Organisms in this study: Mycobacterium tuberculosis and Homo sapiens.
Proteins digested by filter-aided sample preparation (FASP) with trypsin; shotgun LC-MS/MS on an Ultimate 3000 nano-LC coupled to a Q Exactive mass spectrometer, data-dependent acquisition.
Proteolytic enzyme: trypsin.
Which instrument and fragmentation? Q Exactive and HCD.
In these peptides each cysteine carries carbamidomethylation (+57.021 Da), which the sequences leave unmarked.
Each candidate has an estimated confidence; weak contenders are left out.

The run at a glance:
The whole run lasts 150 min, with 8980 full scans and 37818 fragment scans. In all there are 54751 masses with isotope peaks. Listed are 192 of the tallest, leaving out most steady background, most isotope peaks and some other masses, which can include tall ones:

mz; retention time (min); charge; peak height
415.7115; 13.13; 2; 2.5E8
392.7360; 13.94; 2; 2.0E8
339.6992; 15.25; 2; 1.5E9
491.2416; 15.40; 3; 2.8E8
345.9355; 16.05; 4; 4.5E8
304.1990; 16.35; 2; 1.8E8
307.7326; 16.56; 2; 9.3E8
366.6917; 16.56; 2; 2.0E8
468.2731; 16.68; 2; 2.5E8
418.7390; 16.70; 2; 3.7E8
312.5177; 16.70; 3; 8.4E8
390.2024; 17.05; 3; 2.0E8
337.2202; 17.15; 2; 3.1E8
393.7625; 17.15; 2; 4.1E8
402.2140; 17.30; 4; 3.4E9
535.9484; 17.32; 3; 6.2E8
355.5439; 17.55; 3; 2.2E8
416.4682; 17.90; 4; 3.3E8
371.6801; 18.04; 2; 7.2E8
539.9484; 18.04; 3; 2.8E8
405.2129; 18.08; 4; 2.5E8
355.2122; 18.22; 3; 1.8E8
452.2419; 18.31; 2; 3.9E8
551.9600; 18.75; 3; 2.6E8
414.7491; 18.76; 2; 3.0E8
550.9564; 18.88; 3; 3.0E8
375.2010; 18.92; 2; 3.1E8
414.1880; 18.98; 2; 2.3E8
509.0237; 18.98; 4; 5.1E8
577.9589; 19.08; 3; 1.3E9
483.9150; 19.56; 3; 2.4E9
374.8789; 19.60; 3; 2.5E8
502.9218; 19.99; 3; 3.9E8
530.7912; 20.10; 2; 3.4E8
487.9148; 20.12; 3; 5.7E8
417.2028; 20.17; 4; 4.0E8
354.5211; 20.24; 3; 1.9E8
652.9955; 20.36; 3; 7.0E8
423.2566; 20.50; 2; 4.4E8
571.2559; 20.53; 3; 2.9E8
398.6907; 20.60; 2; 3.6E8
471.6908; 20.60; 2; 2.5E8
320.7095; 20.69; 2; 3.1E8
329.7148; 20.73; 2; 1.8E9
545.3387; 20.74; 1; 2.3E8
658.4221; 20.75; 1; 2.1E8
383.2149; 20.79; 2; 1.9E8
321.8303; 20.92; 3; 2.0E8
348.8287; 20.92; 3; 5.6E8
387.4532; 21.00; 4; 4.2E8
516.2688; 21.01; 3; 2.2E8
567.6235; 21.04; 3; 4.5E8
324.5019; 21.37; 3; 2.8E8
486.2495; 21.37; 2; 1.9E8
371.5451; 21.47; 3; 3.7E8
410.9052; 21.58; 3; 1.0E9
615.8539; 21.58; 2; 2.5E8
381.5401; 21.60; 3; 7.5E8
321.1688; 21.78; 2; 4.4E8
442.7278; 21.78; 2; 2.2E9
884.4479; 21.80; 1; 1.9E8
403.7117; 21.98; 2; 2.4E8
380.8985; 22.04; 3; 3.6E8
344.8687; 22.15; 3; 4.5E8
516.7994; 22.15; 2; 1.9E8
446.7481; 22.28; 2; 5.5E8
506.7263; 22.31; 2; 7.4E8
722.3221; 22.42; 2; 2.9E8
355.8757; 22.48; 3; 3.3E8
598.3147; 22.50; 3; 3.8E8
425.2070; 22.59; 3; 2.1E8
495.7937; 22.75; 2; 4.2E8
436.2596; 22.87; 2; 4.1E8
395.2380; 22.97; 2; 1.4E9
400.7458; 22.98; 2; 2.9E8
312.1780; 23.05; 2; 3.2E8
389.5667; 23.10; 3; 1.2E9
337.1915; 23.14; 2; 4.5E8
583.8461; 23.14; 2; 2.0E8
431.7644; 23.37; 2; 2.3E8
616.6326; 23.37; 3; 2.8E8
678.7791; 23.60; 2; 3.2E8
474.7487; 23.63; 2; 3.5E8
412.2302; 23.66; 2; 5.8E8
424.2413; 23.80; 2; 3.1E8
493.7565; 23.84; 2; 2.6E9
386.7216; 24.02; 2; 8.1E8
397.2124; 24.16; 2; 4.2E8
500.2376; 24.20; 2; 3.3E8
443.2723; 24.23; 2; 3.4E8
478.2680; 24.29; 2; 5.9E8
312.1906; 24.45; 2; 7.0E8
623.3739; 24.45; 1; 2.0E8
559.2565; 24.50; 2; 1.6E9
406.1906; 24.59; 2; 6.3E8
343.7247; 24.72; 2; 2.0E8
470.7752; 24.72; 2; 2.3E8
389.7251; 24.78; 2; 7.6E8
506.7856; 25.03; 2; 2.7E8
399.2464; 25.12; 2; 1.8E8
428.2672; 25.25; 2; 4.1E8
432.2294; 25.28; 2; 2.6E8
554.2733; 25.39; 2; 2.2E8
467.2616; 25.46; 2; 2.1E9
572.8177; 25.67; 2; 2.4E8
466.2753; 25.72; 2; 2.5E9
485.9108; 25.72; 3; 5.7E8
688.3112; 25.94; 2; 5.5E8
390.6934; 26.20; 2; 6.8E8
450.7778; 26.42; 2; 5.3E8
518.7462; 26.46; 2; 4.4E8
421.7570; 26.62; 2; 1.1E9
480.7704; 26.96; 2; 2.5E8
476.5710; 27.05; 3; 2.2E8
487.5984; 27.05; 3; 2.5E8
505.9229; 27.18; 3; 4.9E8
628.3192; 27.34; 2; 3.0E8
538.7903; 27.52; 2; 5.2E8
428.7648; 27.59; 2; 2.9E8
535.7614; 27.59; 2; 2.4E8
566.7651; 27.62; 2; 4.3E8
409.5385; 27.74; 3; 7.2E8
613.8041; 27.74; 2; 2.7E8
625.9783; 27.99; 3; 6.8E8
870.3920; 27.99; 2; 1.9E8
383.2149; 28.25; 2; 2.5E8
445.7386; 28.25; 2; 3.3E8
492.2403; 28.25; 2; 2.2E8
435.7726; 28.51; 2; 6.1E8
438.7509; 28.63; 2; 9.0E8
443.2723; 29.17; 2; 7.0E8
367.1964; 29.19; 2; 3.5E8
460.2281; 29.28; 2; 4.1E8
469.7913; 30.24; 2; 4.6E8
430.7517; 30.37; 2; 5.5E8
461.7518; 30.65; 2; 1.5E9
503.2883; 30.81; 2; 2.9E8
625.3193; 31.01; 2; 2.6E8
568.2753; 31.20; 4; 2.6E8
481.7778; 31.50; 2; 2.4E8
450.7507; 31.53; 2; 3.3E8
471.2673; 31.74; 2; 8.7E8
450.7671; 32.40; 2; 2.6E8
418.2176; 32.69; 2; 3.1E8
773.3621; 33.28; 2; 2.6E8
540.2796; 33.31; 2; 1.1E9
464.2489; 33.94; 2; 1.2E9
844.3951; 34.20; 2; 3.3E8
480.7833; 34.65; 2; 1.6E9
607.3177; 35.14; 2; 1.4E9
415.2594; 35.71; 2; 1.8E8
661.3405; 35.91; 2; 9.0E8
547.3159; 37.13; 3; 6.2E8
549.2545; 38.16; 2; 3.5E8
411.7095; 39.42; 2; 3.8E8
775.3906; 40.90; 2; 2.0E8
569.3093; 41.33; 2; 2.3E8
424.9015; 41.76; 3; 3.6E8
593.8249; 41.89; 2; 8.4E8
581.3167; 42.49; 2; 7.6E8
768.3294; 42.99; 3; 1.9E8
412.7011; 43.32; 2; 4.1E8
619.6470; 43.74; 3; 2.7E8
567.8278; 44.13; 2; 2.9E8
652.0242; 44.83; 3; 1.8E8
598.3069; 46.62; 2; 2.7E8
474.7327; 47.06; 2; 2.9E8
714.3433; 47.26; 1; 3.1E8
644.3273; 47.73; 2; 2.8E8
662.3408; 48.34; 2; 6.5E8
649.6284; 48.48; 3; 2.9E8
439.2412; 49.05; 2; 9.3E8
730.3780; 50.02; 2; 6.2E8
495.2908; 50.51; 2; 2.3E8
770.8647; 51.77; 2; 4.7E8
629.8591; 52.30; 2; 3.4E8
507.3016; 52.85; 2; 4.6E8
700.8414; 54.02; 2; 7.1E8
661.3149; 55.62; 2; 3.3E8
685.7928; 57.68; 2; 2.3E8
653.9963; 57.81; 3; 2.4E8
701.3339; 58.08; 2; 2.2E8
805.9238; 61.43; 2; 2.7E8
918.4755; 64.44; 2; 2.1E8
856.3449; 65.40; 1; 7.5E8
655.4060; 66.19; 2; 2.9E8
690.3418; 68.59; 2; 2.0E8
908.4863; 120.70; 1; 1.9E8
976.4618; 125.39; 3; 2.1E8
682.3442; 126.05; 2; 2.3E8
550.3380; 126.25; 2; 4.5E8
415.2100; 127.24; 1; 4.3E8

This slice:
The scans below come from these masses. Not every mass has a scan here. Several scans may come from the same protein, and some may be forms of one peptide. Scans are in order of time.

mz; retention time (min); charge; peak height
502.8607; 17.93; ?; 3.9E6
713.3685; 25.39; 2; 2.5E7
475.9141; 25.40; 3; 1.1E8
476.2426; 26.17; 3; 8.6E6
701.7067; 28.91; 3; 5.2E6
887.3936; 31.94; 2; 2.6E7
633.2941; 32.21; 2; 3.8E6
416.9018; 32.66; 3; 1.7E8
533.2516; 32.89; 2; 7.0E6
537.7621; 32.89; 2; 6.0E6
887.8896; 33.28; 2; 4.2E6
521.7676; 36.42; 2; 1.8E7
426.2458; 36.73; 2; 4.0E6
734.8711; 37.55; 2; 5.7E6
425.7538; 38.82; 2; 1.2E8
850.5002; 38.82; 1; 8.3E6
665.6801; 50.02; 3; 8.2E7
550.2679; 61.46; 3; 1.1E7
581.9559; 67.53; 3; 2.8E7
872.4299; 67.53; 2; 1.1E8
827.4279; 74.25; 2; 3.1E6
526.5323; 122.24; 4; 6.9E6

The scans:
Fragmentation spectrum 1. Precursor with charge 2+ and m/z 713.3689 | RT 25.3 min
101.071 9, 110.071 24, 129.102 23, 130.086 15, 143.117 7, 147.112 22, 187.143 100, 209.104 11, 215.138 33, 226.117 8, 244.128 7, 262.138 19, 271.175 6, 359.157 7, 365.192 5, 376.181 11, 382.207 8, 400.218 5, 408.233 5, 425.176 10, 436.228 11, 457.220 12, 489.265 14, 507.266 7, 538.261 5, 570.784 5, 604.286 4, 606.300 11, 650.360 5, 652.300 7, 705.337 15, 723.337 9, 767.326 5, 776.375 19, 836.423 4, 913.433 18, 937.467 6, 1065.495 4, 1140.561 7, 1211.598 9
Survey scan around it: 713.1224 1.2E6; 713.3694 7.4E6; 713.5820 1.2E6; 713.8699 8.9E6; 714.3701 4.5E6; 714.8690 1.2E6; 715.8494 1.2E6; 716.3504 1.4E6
What each peak is:
a2	187.143
b2	215.138
Imm-H	110.071
y1-H2O	129.102
y1	147.112
y2	262.138
y7	776.375
y8	913.433
y1-NH3	130.086
y6	705.337
y4	489.265
y8++	457.220
y3	376.181
internal HA	209.104
y12++	606.300
internal HATD	425.176
y12	1211.598
b5-H2O	382.207
y3-NH3	359.157
y11	1140.561
y2-H2O	244.128
b10	937.467
b7	650.360
internal GGIH	365.192
b5	400.218
y11++	570.784
y5	604.286
Top candidate: TLAGGIHATDLNDK
Chance of being right: 0.99
Protein: Cystatin-D (CST5, P28325)

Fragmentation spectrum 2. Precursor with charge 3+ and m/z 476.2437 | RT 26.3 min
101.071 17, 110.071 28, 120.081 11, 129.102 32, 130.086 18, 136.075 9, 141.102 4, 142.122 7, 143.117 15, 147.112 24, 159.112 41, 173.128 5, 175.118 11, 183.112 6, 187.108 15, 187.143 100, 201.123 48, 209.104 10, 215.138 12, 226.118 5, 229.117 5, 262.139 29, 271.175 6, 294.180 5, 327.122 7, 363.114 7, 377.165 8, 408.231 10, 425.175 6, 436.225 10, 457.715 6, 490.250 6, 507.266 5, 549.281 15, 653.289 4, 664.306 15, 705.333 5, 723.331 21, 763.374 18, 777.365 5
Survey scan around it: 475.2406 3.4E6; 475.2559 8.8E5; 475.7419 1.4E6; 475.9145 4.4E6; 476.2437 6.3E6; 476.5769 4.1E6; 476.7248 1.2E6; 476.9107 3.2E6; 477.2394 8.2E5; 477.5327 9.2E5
Relative to scan 1, this peptide measures about 0.99 Da heavier. The peaks in common include that scan's b2, y1 and y2. Moved by the same mass, divided by the ion's charge: scan 1's y3 to 377.165, y4 to 490.250, y7 to 777.365, y8++ to 457.715.
What each peak is:
a2	187.143
y1-H2O	129.102
y2	262.139
Imm-H	110.071
y1	147.112
y1-NH3	130.086
b2	215.138
y3	377.165
internal HATD	425.175
y8++	457.715
y4	490.250
y7	777.365
Top candidate: TLAGGIHATDLN[Deamidated]DK
Chance of being right: 0.99
Protein: Cystatin-D (CST5, P28325)

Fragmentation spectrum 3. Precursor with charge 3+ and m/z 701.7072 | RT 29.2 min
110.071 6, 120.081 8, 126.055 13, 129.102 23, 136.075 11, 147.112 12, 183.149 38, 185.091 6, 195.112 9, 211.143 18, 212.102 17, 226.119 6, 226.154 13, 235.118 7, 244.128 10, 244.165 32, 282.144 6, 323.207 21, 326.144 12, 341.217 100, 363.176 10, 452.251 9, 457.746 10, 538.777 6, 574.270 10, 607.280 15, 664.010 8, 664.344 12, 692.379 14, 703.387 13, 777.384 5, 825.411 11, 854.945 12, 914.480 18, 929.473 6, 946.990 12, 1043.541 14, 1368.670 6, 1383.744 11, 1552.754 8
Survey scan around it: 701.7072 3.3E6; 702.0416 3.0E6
What each peak is:
y3	341.217
a2	183.149
y2	244.165
y1-H2O	129.102
y3-H2O	323.207
b9	914.480
b2	211.143
internal PN	212.102
internal PPSPNN	607.280
y12++	692.379
y2-H2O	226.154
y6	703.387
y18+++ M+1	664.344
y1	147.112
y15++	854.945
y17++	946.990
internal PNN	326.144
y12	1383.744
y8++	457.746
internal PNPHQ	574.270
internal PHQ	363.176
internal PP	195.112
y4-NH3	452.251
y18+++	664.010
Imm-F	120.081
internal PH	235.118
internal PS	185.091
internal PPS	282.144
internal QP	226.119
Imm-H	110.071
Top candidate: LPPSPNNPPKFPNPHQPPK
Chance of being right: 0.99
Protein: Mucin-7 (MUC7, Q8TAX7)

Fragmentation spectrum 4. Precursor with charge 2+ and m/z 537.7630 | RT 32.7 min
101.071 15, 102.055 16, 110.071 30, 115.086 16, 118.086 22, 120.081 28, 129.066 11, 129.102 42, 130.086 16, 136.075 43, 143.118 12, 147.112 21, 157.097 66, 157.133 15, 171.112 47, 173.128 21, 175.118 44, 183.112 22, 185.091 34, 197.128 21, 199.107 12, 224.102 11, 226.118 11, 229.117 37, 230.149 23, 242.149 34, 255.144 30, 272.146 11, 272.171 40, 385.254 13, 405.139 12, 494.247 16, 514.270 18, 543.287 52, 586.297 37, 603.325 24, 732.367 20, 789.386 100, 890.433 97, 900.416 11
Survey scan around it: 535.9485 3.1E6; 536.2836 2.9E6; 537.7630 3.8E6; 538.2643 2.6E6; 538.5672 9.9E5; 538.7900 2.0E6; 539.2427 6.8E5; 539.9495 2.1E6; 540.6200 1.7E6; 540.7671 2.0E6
What each peak is:
y6	789.386
y7	890.433
a2	157.097
internal PT-CO	171.112
y1	175.118
y2	272.171
y4-NH3	586.297
b2	185.091
y2-NH3	255.144
y4	603.325
y5	732.367
y8++	494.247
Imm-E	102.055
y3	385.254
internal PT	199.107
internal GEW[Dioxidation]	405.139
Top candidate: SPTGEW[Dioxidation]LPR
Chance of being right: 0.90
Protein: Pulmonary surfactant-associated protein B (SFTPB, P07988)

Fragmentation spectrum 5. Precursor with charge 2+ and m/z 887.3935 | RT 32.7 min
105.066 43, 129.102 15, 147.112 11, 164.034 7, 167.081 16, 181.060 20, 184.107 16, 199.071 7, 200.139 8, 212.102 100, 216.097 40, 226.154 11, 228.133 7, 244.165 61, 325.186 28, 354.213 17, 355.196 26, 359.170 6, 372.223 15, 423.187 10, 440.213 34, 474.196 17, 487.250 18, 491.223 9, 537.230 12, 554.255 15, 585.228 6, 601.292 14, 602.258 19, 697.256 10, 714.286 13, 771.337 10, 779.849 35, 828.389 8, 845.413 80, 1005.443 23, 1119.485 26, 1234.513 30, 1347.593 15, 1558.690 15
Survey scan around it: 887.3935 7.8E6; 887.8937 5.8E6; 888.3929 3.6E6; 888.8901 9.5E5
What each peak is:
internal PN	212.102
y7	845.413
y2	244.165
b2	216.097
y13++	779.849
internal PNLD	440.213
y10	1234.513
internal PNL	325.186
y9	1119.485
y3-NH3	355.196
y8	1005.443
internal PFNDQ	602.258
y4	487.250
internal PFND	474.196
y3-H2O	354.213
internal PN-CO	184.107
y1-H2O	129.102
y3	372.223
internal PNLDN	554.255
y11	1347.593
y13	1558.690
y5	601.292
internal PNLDNC	714.286
y2-H2O	226.154
y1	147.112
y13-NH3++	771.337
internal NL-CO	200.139
y7-NH3	828.389
internal NL	228.133
b2-NH3	199.071
internal PFN	359.170
Top candidate: SQPNLDNCPFNDQPK
Chance of being right: 0.99
Protein: Cystatin-D (CST5, P28325)

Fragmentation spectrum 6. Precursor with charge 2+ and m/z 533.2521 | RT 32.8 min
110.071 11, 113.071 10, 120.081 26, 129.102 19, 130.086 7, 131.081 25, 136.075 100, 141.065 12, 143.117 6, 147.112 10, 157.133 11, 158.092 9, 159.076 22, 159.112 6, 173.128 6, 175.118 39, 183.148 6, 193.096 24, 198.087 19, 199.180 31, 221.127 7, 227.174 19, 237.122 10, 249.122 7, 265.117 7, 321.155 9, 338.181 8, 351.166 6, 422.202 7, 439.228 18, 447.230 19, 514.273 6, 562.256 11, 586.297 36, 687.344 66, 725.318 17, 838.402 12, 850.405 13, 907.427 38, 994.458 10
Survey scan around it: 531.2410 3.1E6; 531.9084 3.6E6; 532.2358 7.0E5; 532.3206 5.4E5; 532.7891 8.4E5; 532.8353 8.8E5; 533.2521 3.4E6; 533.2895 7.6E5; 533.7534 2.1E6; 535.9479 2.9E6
What each peak is:
Imm-Y	136.075
y5	687.344
y1	175.118
y7	907.427
y4	586.297
Imm-F	120.081
a2	131.081
b2	159.076
b3-H2O	198.087
y3	439.228
y6	850.405
b2-H2O	141.065
y8	994.458
internal YT-CO	237.122
y1-NH3	158.092
y2-NH3	321.155
y2	338.181
internal TF-CO	221.127
internal TF	249.122
y3-NH3	422.202
internal YT	265.117
Top candidate: ASGYTFTYR
Chance of being right: 0.99
Protein: Immunoglobulin heavy variable 1-45 (IGHV1-45, A0A0A0MS14)
Likely interfering peptide: LLIYDASNR (2+), giving b2 227.174, y4 447.230, y5 562.256, y6 725.318, y7 838.402

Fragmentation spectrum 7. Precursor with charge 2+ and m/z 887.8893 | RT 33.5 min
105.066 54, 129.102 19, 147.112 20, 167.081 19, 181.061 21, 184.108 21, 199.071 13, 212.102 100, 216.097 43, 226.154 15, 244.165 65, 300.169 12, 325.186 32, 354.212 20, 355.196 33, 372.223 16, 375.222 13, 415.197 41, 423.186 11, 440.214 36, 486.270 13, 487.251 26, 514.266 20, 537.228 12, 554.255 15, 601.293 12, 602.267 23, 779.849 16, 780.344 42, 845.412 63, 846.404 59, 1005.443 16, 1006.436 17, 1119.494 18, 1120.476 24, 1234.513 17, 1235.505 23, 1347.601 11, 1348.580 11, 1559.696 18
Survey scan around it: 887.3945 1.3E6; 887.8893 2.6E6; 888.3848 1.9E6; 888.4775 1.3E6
Against scan 5, this peptide measures about 0.99 Da heavier. Shared peaks include that scan's y3, y4, y5, y7, y8, y9, y10 and y11. Shifted by that mass, divided by the ion's charge: scan 5's y13++ to 780.344.
What each peak is:
y2	244.165
y7	845.412
b2	216.097
y13++	780.344
y3-NH3	355.196
y4	487.251
y3-H2O	354.212
y1	147.112
y1-H2O	129.102
y9	1119.494
y10	1234.513
y8	1005.443
y3	372.223
y2-H2O	226.154
b2-NH3	199.071
y5	601.293
y11	1347.601
Top candidate: SQPN[Deamidated]LDNCPFNDQPK
Chance of being right: 0.55
Other possibilities: SQPNLDN[Deamidated]CPFNDQPK, 0.40
Protein: Cystatin-D (CST5, P28325)

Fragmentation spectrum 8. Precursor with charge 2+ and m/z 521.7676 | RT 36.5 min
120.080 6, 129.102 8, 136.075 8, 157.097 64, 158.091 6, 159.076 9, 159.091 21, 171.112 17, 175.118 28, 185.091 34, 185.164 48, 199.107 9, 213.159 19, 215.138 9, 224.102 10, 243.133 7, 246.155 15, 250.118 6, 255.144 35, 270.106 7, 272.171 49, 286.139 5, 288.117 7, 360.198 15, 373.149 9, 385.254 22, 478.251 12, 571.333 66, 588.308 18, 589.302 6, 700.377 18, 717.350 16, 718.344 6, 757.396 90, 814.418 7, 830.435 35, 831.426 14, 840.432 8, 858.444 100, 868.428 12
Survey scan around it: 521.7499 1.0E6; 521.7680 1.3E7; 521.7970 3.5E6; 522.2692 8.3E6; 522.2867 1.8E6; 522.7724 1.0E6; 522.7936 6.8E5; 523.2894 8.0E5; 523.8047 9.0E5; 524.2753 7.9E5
Relative to scan 4, the neutral mass is about 31.99 Da lighter. The peaks in common include scan 4's b2, y1, y2 and y3. Moved by the same mass, divided by the ion's charge: scan 4's y4 to 571.333, y5 to 700.377, y6 to 757.396, y7 to 858.444, y8++ to 478.251.
What each peak is:
y7	858.444
y6	757.396
y4	571.333
a2	157.097
y2	272.171
y2-NH3	255.144
b2	185.091
y1	175.118
y3	385.254
Imm-W	159.091
y5	700.377
internal PT-CO	171.112
y8++	478.251
internal PT	199.107
internal GEW	373.149
internal TG	159.076
y7-H2O	840.432
internal TGE-H2O	270.106
internal TGE	288.117
y1-NH3	158.091
b3	286.139
Top candidate: SPTGEWLPR
Chance of being right: 0.99
Protein: Pulmonary surfactant-associated protein B (SFTPB, P07988)
Likely interfering peptide: VILEIDNAR (2+), giving b2 213.159, y2 246.155, y3 360.198, y5 588.308, y6 717.350, y7 830.435

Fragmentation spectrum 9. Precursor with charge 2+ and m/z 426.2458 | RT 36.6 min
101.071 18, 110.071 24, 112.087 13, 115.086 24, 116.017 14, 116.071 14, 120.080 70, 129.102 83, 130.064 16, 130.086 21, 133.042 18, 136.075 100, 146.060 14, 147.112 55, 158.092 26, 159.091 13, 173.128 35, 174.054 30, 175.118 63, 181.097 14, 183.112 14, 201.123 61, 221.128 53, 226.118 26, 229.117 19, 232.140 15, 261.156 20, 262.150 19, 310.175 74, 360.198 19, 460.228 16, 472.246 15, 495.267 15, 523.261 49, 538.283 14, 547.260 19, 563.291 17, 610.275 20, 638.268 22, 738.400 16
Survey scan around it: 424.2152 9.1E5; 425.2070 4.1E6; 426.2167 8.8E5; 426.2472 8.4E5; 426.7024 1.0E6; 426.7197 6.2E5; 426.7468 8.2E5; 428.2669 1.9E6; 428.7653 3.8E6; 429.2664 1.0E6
What each peak is:
Imm-Y	136.075
y1-H2O	129.102
y2	310.175
b2	201.123
y1	147.112
a2	173.128
y1-NH3	130.086
y6	738.400
b2-H2O	183.112
y4	538.283
Top candidate: ISILN[Deamidated]YK
Chance of being right: 0.98
Protein: Cystatin-D (CST5, P28325)

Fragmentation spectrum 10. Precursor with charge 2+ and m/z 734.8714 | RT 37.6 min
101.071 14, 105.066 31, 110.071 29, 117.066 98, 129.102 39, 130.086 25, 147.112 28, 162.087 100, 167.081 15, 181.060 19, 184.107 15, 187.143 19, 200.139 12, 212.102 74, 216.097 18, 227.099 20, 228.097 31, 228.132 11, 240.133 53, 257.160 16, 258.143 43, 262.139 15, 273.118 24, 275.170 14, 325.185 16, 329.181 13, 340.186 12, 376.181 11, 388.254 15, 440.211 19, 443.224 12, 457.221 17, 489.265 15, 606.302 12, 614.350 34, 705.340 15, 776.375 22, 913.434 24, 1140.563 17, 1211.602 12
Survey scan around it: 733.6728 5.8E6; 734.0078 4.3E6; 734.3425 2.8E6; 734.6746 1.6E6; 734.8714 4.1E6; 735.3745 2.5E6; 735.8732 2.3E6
Relative to scan 1, the neutral mass is about 43.00 Da heavier. The peaks in common include scan 1's y4, y6, y7, y8, y8++, y11, y12 and y12++. Shifted by that mass: that scan's b2 to 258.143, b5 to 443.224.
What each peak is:
a1	117.066
b2-H2O	240.133
b2	258.143
y1-H2O	129.102
Imm-H	110.071
y1	147.112
y1-NH3	130.086
y8	913.434
y7	776.375
y8++	457.221
y11	1140.563
y2	262.139
y4	489.265
y6	705.340
b3	329.181
y12++	606.302
internal LN-CO	200.139
y12	1211.602
b5	443.224
y3	376.181
internal LN	228.132
Top candidate: [Carbamyl]-TLAGGIHATDLNDK
Chance of being right: 0.90
Protein: Cystatin-D (CST5, P28325)

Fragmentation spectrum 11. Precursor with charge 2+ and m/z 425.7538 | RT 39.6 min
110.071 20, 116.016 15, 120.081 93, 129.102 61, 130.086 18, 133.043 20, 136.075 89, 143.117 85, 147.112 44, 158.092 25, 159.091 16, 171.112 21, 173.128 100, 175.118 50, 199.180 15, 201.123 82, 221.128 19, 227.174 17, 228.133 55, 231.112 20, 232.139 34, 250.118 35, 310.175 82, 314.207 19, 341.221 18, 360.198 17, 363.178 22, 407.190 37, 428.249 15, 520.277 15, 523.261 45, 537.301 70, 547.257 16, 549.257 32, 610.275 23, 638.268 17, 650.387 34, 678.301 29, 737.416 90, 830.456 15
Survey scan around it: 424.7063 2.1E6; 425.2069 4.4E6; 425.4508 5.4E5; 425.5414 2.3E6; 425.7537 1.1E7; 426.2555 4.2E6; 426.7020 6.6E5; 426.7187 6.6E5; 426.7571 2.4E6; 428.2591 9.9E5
Against scan 9, this peptide measures about 0.98 Da lighter. The peaks in common include that scan's b2, y1 and y2. Moved by the same mass: scan 9's y4 to 537.301, y6 to 737.416.
What each peak is:
a2	173.128
y6	737.416
Imm-Y	136.075
y2	310.175
b2	201.123
y4	537.301
y1-H2O	129.102
internal LN	228.133
y1	147.112
y3-NH3	407.190
y5	650.387
b3	314.207
y1-NH3	130.086
internal IL	227.174
internal IL-CO	199.180
internal SILN	428.249
y4-NH3	520.277
Top candidate: ISILNYK
Chance of being right: 0.99
Protein: Cystatin-D (CST5, P28325)

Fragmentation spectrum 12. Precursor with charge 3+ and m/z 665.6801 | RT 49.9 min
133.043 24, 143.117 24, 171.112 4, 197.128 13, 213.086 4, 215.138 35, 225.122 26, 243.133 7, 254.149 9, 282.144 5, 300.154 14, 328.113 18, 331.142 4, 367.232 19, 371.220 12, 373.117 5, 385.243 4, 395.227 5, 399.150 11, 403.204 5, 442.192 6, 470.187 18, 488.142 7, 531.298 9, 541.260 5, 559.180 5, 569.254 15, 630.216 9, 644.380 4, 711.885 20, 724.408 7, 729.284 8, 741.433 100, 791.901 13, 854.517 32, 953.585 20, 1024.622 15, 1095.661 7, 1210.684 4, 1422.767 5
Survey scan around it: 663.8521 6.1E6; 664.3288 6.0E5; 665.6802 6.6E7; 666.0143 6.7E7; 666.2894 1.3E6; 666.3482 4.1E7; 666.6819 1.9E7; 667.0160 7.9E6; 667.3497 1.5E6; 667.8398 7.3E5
What each peak is:
y6	741.433
a2	215.138
y7	854.517
b2-H2O	225.122
internal LG-CO	143.117
Imm-C(cam)	133.043
y13++	711.885
y8	953.585
internal PDDAA	470.187
internal PDD	328.113
y9	1024.622
internal PDDAAV	569.254
b3	300.154
y14++	791.901
y6++	371.220
internal PDDA	399.150
y4	531.298
b2	243.133
y6-NH3	724.408
y10	1095.661
internal CPDD	488.142
b3-H2O	282.144
y3	403.204
y13	1422.767
b4-H2O	395.227
internal CPD	373.117
internal GIC	331.142
y5	644.380
internal LG	171.112
y11	1210.684
internal PD	213.086
Top candidate: ELGICPDDAAVIPIKNNR
Chance of being right: 0.99
Protein: Prolactin-inducible protein (PIP, P12273)

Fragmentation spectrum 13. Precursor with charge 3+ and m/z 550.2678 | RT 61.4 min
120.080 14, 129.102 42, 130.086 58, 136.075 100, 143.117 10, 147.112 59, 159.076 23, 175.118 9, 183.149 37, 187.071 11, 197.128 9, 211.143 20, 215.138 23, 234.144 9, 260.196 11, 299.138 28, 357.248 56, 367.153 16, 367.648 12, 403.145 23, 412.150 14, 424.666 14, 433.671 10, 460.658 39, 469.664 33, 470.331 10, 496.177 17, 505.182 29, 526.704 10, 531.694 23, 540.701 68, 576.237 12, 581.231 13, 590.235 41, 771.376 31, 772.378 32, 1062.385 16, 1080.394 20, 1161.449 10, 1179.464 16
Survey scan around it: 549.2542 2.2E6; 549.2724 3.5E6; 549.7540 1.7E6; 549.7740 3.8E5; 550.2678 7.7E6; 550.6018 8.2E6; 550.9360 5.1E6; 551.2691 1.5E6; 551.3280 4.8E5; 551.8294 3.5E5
What each peak is:
y1	147.112
y1-NH3	130.086
y3	357.248
y1-H2O	129.102
a2	215.138
b10	1080.394
b11	1179.464
b10-H2O	1062.385
y2	260.196
b11-H2O	1161.449
y4	470.331
Top candidate: ELGICPDDAAVIPIK, carrying a calcium ion in place of two protons (+37.947 Da) at an undetermined site
Chance of being right: 0.40
Other possibilities: none of these, 0.60
Protein: Prolactin-inducible protein (PIP, P12273), if the peptide is right

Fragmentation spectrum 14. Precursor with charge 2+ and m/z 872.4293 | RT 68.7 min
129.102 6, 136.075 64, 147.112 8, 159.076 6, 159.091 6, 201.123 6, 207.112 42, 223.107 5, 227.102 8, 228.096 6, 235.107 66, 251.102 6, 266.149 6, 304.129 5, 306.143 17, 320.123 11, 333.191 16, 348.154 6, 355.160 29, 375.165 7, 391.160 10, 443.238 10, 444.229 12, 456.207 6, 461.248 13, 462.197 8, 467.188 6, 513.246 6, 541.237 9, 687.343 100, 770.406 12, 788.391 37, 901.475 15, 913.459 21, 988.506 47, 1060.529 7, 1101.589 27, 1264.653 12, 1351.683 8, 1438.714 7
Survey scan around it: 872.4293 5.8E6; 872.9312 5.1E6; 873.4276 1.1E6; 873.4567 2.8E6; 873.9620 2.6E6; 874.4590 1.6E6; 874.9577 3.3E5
What each peak is:
y5	687.343
b2	235.107
Imm-Y	136.075
y8	988.506
a2	207.112
y6	788.391
internal PEQ	355.160
y9	1101.589
b3	306.143
y2	333.191
y7	901.475
y3	461.248
y10	1264.653
y3-H2O	443.238
internal PEQW	541.237
internal PE	227.102
y11	1351.683
y1	147.112
b5-H2O	462.197
b4-H2O	375.165
y12	1438.714
internal SY	251.102
internal LS	201.123
Imm-W	159.091
y1-H2O	129.102
internal TPEQ	456.207
internal AS	159.076
internal SY-CO	223.107
Top candidate: YAASSYLSLTPEQWK
Chance of being right: 0.99
Protein: Immunoglobulin lambda-1 light chain (P0DOX8) (or a close relative)

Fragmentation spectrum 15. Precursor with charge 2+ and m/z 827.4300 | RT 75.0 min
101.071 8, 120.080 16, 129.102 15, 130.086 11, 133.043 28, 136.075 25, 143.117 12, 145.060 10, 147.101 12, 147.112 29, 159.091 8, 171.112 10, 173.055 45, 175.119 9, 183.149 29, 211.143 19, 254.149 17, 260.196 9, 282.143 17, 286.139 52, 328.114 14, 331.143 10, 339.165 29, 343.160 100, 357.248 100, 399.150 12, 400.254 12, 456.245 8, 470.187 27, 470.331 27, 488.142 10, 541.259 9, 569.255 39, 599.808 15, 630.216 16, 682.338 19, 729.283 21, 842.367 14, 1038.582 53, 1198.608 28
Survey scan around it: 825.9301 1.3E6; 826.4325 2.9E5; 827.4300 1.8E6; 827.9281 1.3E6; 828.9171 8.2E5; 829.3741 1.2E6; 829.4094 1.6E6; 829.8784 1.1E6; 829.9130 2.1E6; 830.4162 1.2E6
What each peak is:
b3	343.160
y3	357.248
y10	1038.582
b2	286.139
b1	173.055
internal PDDAAV	569.255
internal IP-CO	183.149
y1	147.112
y11	1198.608
Imm-C(cam)	133.043
internal PDDAA	470.187
y4	470.331
internal IP	211.143
y11++	599.808
y1-H2O	129.102
internal PDD	328.114
internal LG-CO	143.117
internal PDDA	399.150
y1-NH3	130.086
internal GIC	331.143
internal CPDD	488.142
internal LG	171.112
a1	145.060
y2	260.196
b4	456.245
Top candidate: [Carbamyl]-ELGICPDDAAVIPIK
Chance of being right: 0.90
Protein: Prolactin-inducible protein (PIP, P12273)

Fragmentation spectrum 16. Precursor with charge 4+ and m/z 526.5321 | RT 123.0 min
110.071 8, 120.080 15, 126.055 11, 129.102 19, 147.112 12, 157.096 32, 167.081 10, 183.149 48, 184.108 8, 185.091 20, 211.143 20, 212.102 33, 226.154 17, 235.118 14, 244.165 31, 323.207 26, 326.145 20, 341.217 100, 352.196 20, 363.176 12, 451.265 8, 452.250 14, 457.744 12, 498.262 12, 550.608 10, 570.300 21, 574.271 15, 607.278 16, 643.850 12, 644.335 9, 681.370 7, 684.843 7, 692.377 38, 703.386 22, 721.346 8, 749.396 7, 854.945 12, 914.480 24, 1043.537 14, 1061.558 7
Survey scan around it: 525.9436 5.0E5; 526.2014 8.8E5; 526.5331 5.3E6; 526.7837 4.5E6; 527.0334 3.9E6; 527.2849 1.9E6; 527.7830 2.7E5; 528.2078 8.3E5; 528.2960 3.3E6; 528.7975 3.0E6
Same neutral mass as scan 3, in a different charge state, but 94 min later. Shared peaks include scan 3's b2, y1, y2, y3, y6, y8++, y12++ and y15++.
What each peak is:
y3	341.217
a2	183.149
y12++	692.377
internal PN	212.102
internal PS-CO	157.096
y2	244.165
y3-H2O	323.207
y6	703.386
y15+++	570.300
b2	211.143
y6++	352.196
internal PS	185.091
internal PNN	326.145
y1-H2O	129.102
y2-H2O	226.154
internal PPSPNN	607.278
Imm-F	120.080
internal PNPHQ	574.271
y4-NH3	452.250
internal PH	235.118
y18++++	498.262
b12++	643.850
y15++	854.945
y1	147.112
internal PHQ	363.176
y8++	457.744
internal PS-H2O	167.081
Imm-H	110.071
y4-H2O	451.265
internal PN-CO	184.108
internal PPKFPN	681.370
y9	1061.558
b14++	749.396
Top candidate: LPPSPNNPPKFPNPHQPPK
Chance of being right: 0.99
Protein: Mucin-7 (MUC7, Q8TAX7)

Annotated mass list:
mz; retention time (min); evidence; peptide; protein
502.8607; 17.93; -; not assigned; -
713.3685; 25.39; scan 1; TLAGGIHATDLNDK; CST5
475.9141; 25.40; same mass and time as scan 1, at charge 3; TLAGGIHATDLNDK; CST5
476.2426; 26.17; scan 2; TLAGGIHATDLN[Deamidated]DK; CST5
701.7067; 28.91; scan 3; LPPSPNNPPKFPNPHQPPK; MUC7
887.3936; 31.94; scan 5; SQPNLDNCPFNDQPK; CST5
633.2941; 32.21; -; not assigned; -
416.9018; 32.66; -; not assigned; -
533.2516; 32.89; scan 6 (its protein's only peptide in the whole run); ASGYTFTYR; IGHV1-45 (rests on one peptide)
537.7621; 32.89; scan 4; SPTGEW[Dioxidation]LPR; SFTPB
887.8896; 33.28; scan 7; SQPN[Deamidated]LDNCPFNDQPK (site uncertain); CST5
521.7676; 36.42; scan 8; SPTGEWLPR; SFTPB
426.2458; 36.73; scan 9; ISILN[Deamidated]YK; CST5
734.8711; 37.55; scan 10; [Carbamyl]-TLAGGIHATDLNDK; CST5
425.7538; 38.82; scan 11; ISILNYK; CST5
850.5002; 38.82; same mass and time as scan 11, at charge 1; ISILNYK; CST5
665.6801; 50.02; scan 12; ELGICPDDAAVIPIKNNR; PIP
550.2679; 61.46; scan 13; ELGICPDDAAVIPIK with a calcium ion in place of two protons (+37.947 Da); the site is not settled (only a guess); PIP, if the peptide is right
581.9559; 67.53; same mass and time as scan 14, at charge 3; YAASSYLSLTPEQWK; Immunoglobulin lambda-1 light chain (P0DOX8) (or a close relative)
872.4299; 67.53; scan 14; YAASSYLSLTPEQWK; Immunoglobulin lambda-1 light chain (P0DOX8) (or a close relative)
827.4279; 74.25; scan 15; [Carbamyl]-ELGICPDDAAVIPIK; PIP
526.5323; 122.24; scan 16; LPPSPNNPPKFPNPHQPPK; MUC7

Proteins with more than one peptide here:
- Scans 1, 2, 5, 7, 9, 10 and 11: 3 peptides of Cystatin-D (CST5, P28325). These scans cover residues 29-42, 98-112 and 132-138 of its 142 residues.
- Scans 12 and 15: 2 peptides of Prolactin-inducible protein (PIP, P12273). These scans cover residues 119-136 of its 146 residues. Scan 13 may belong here too.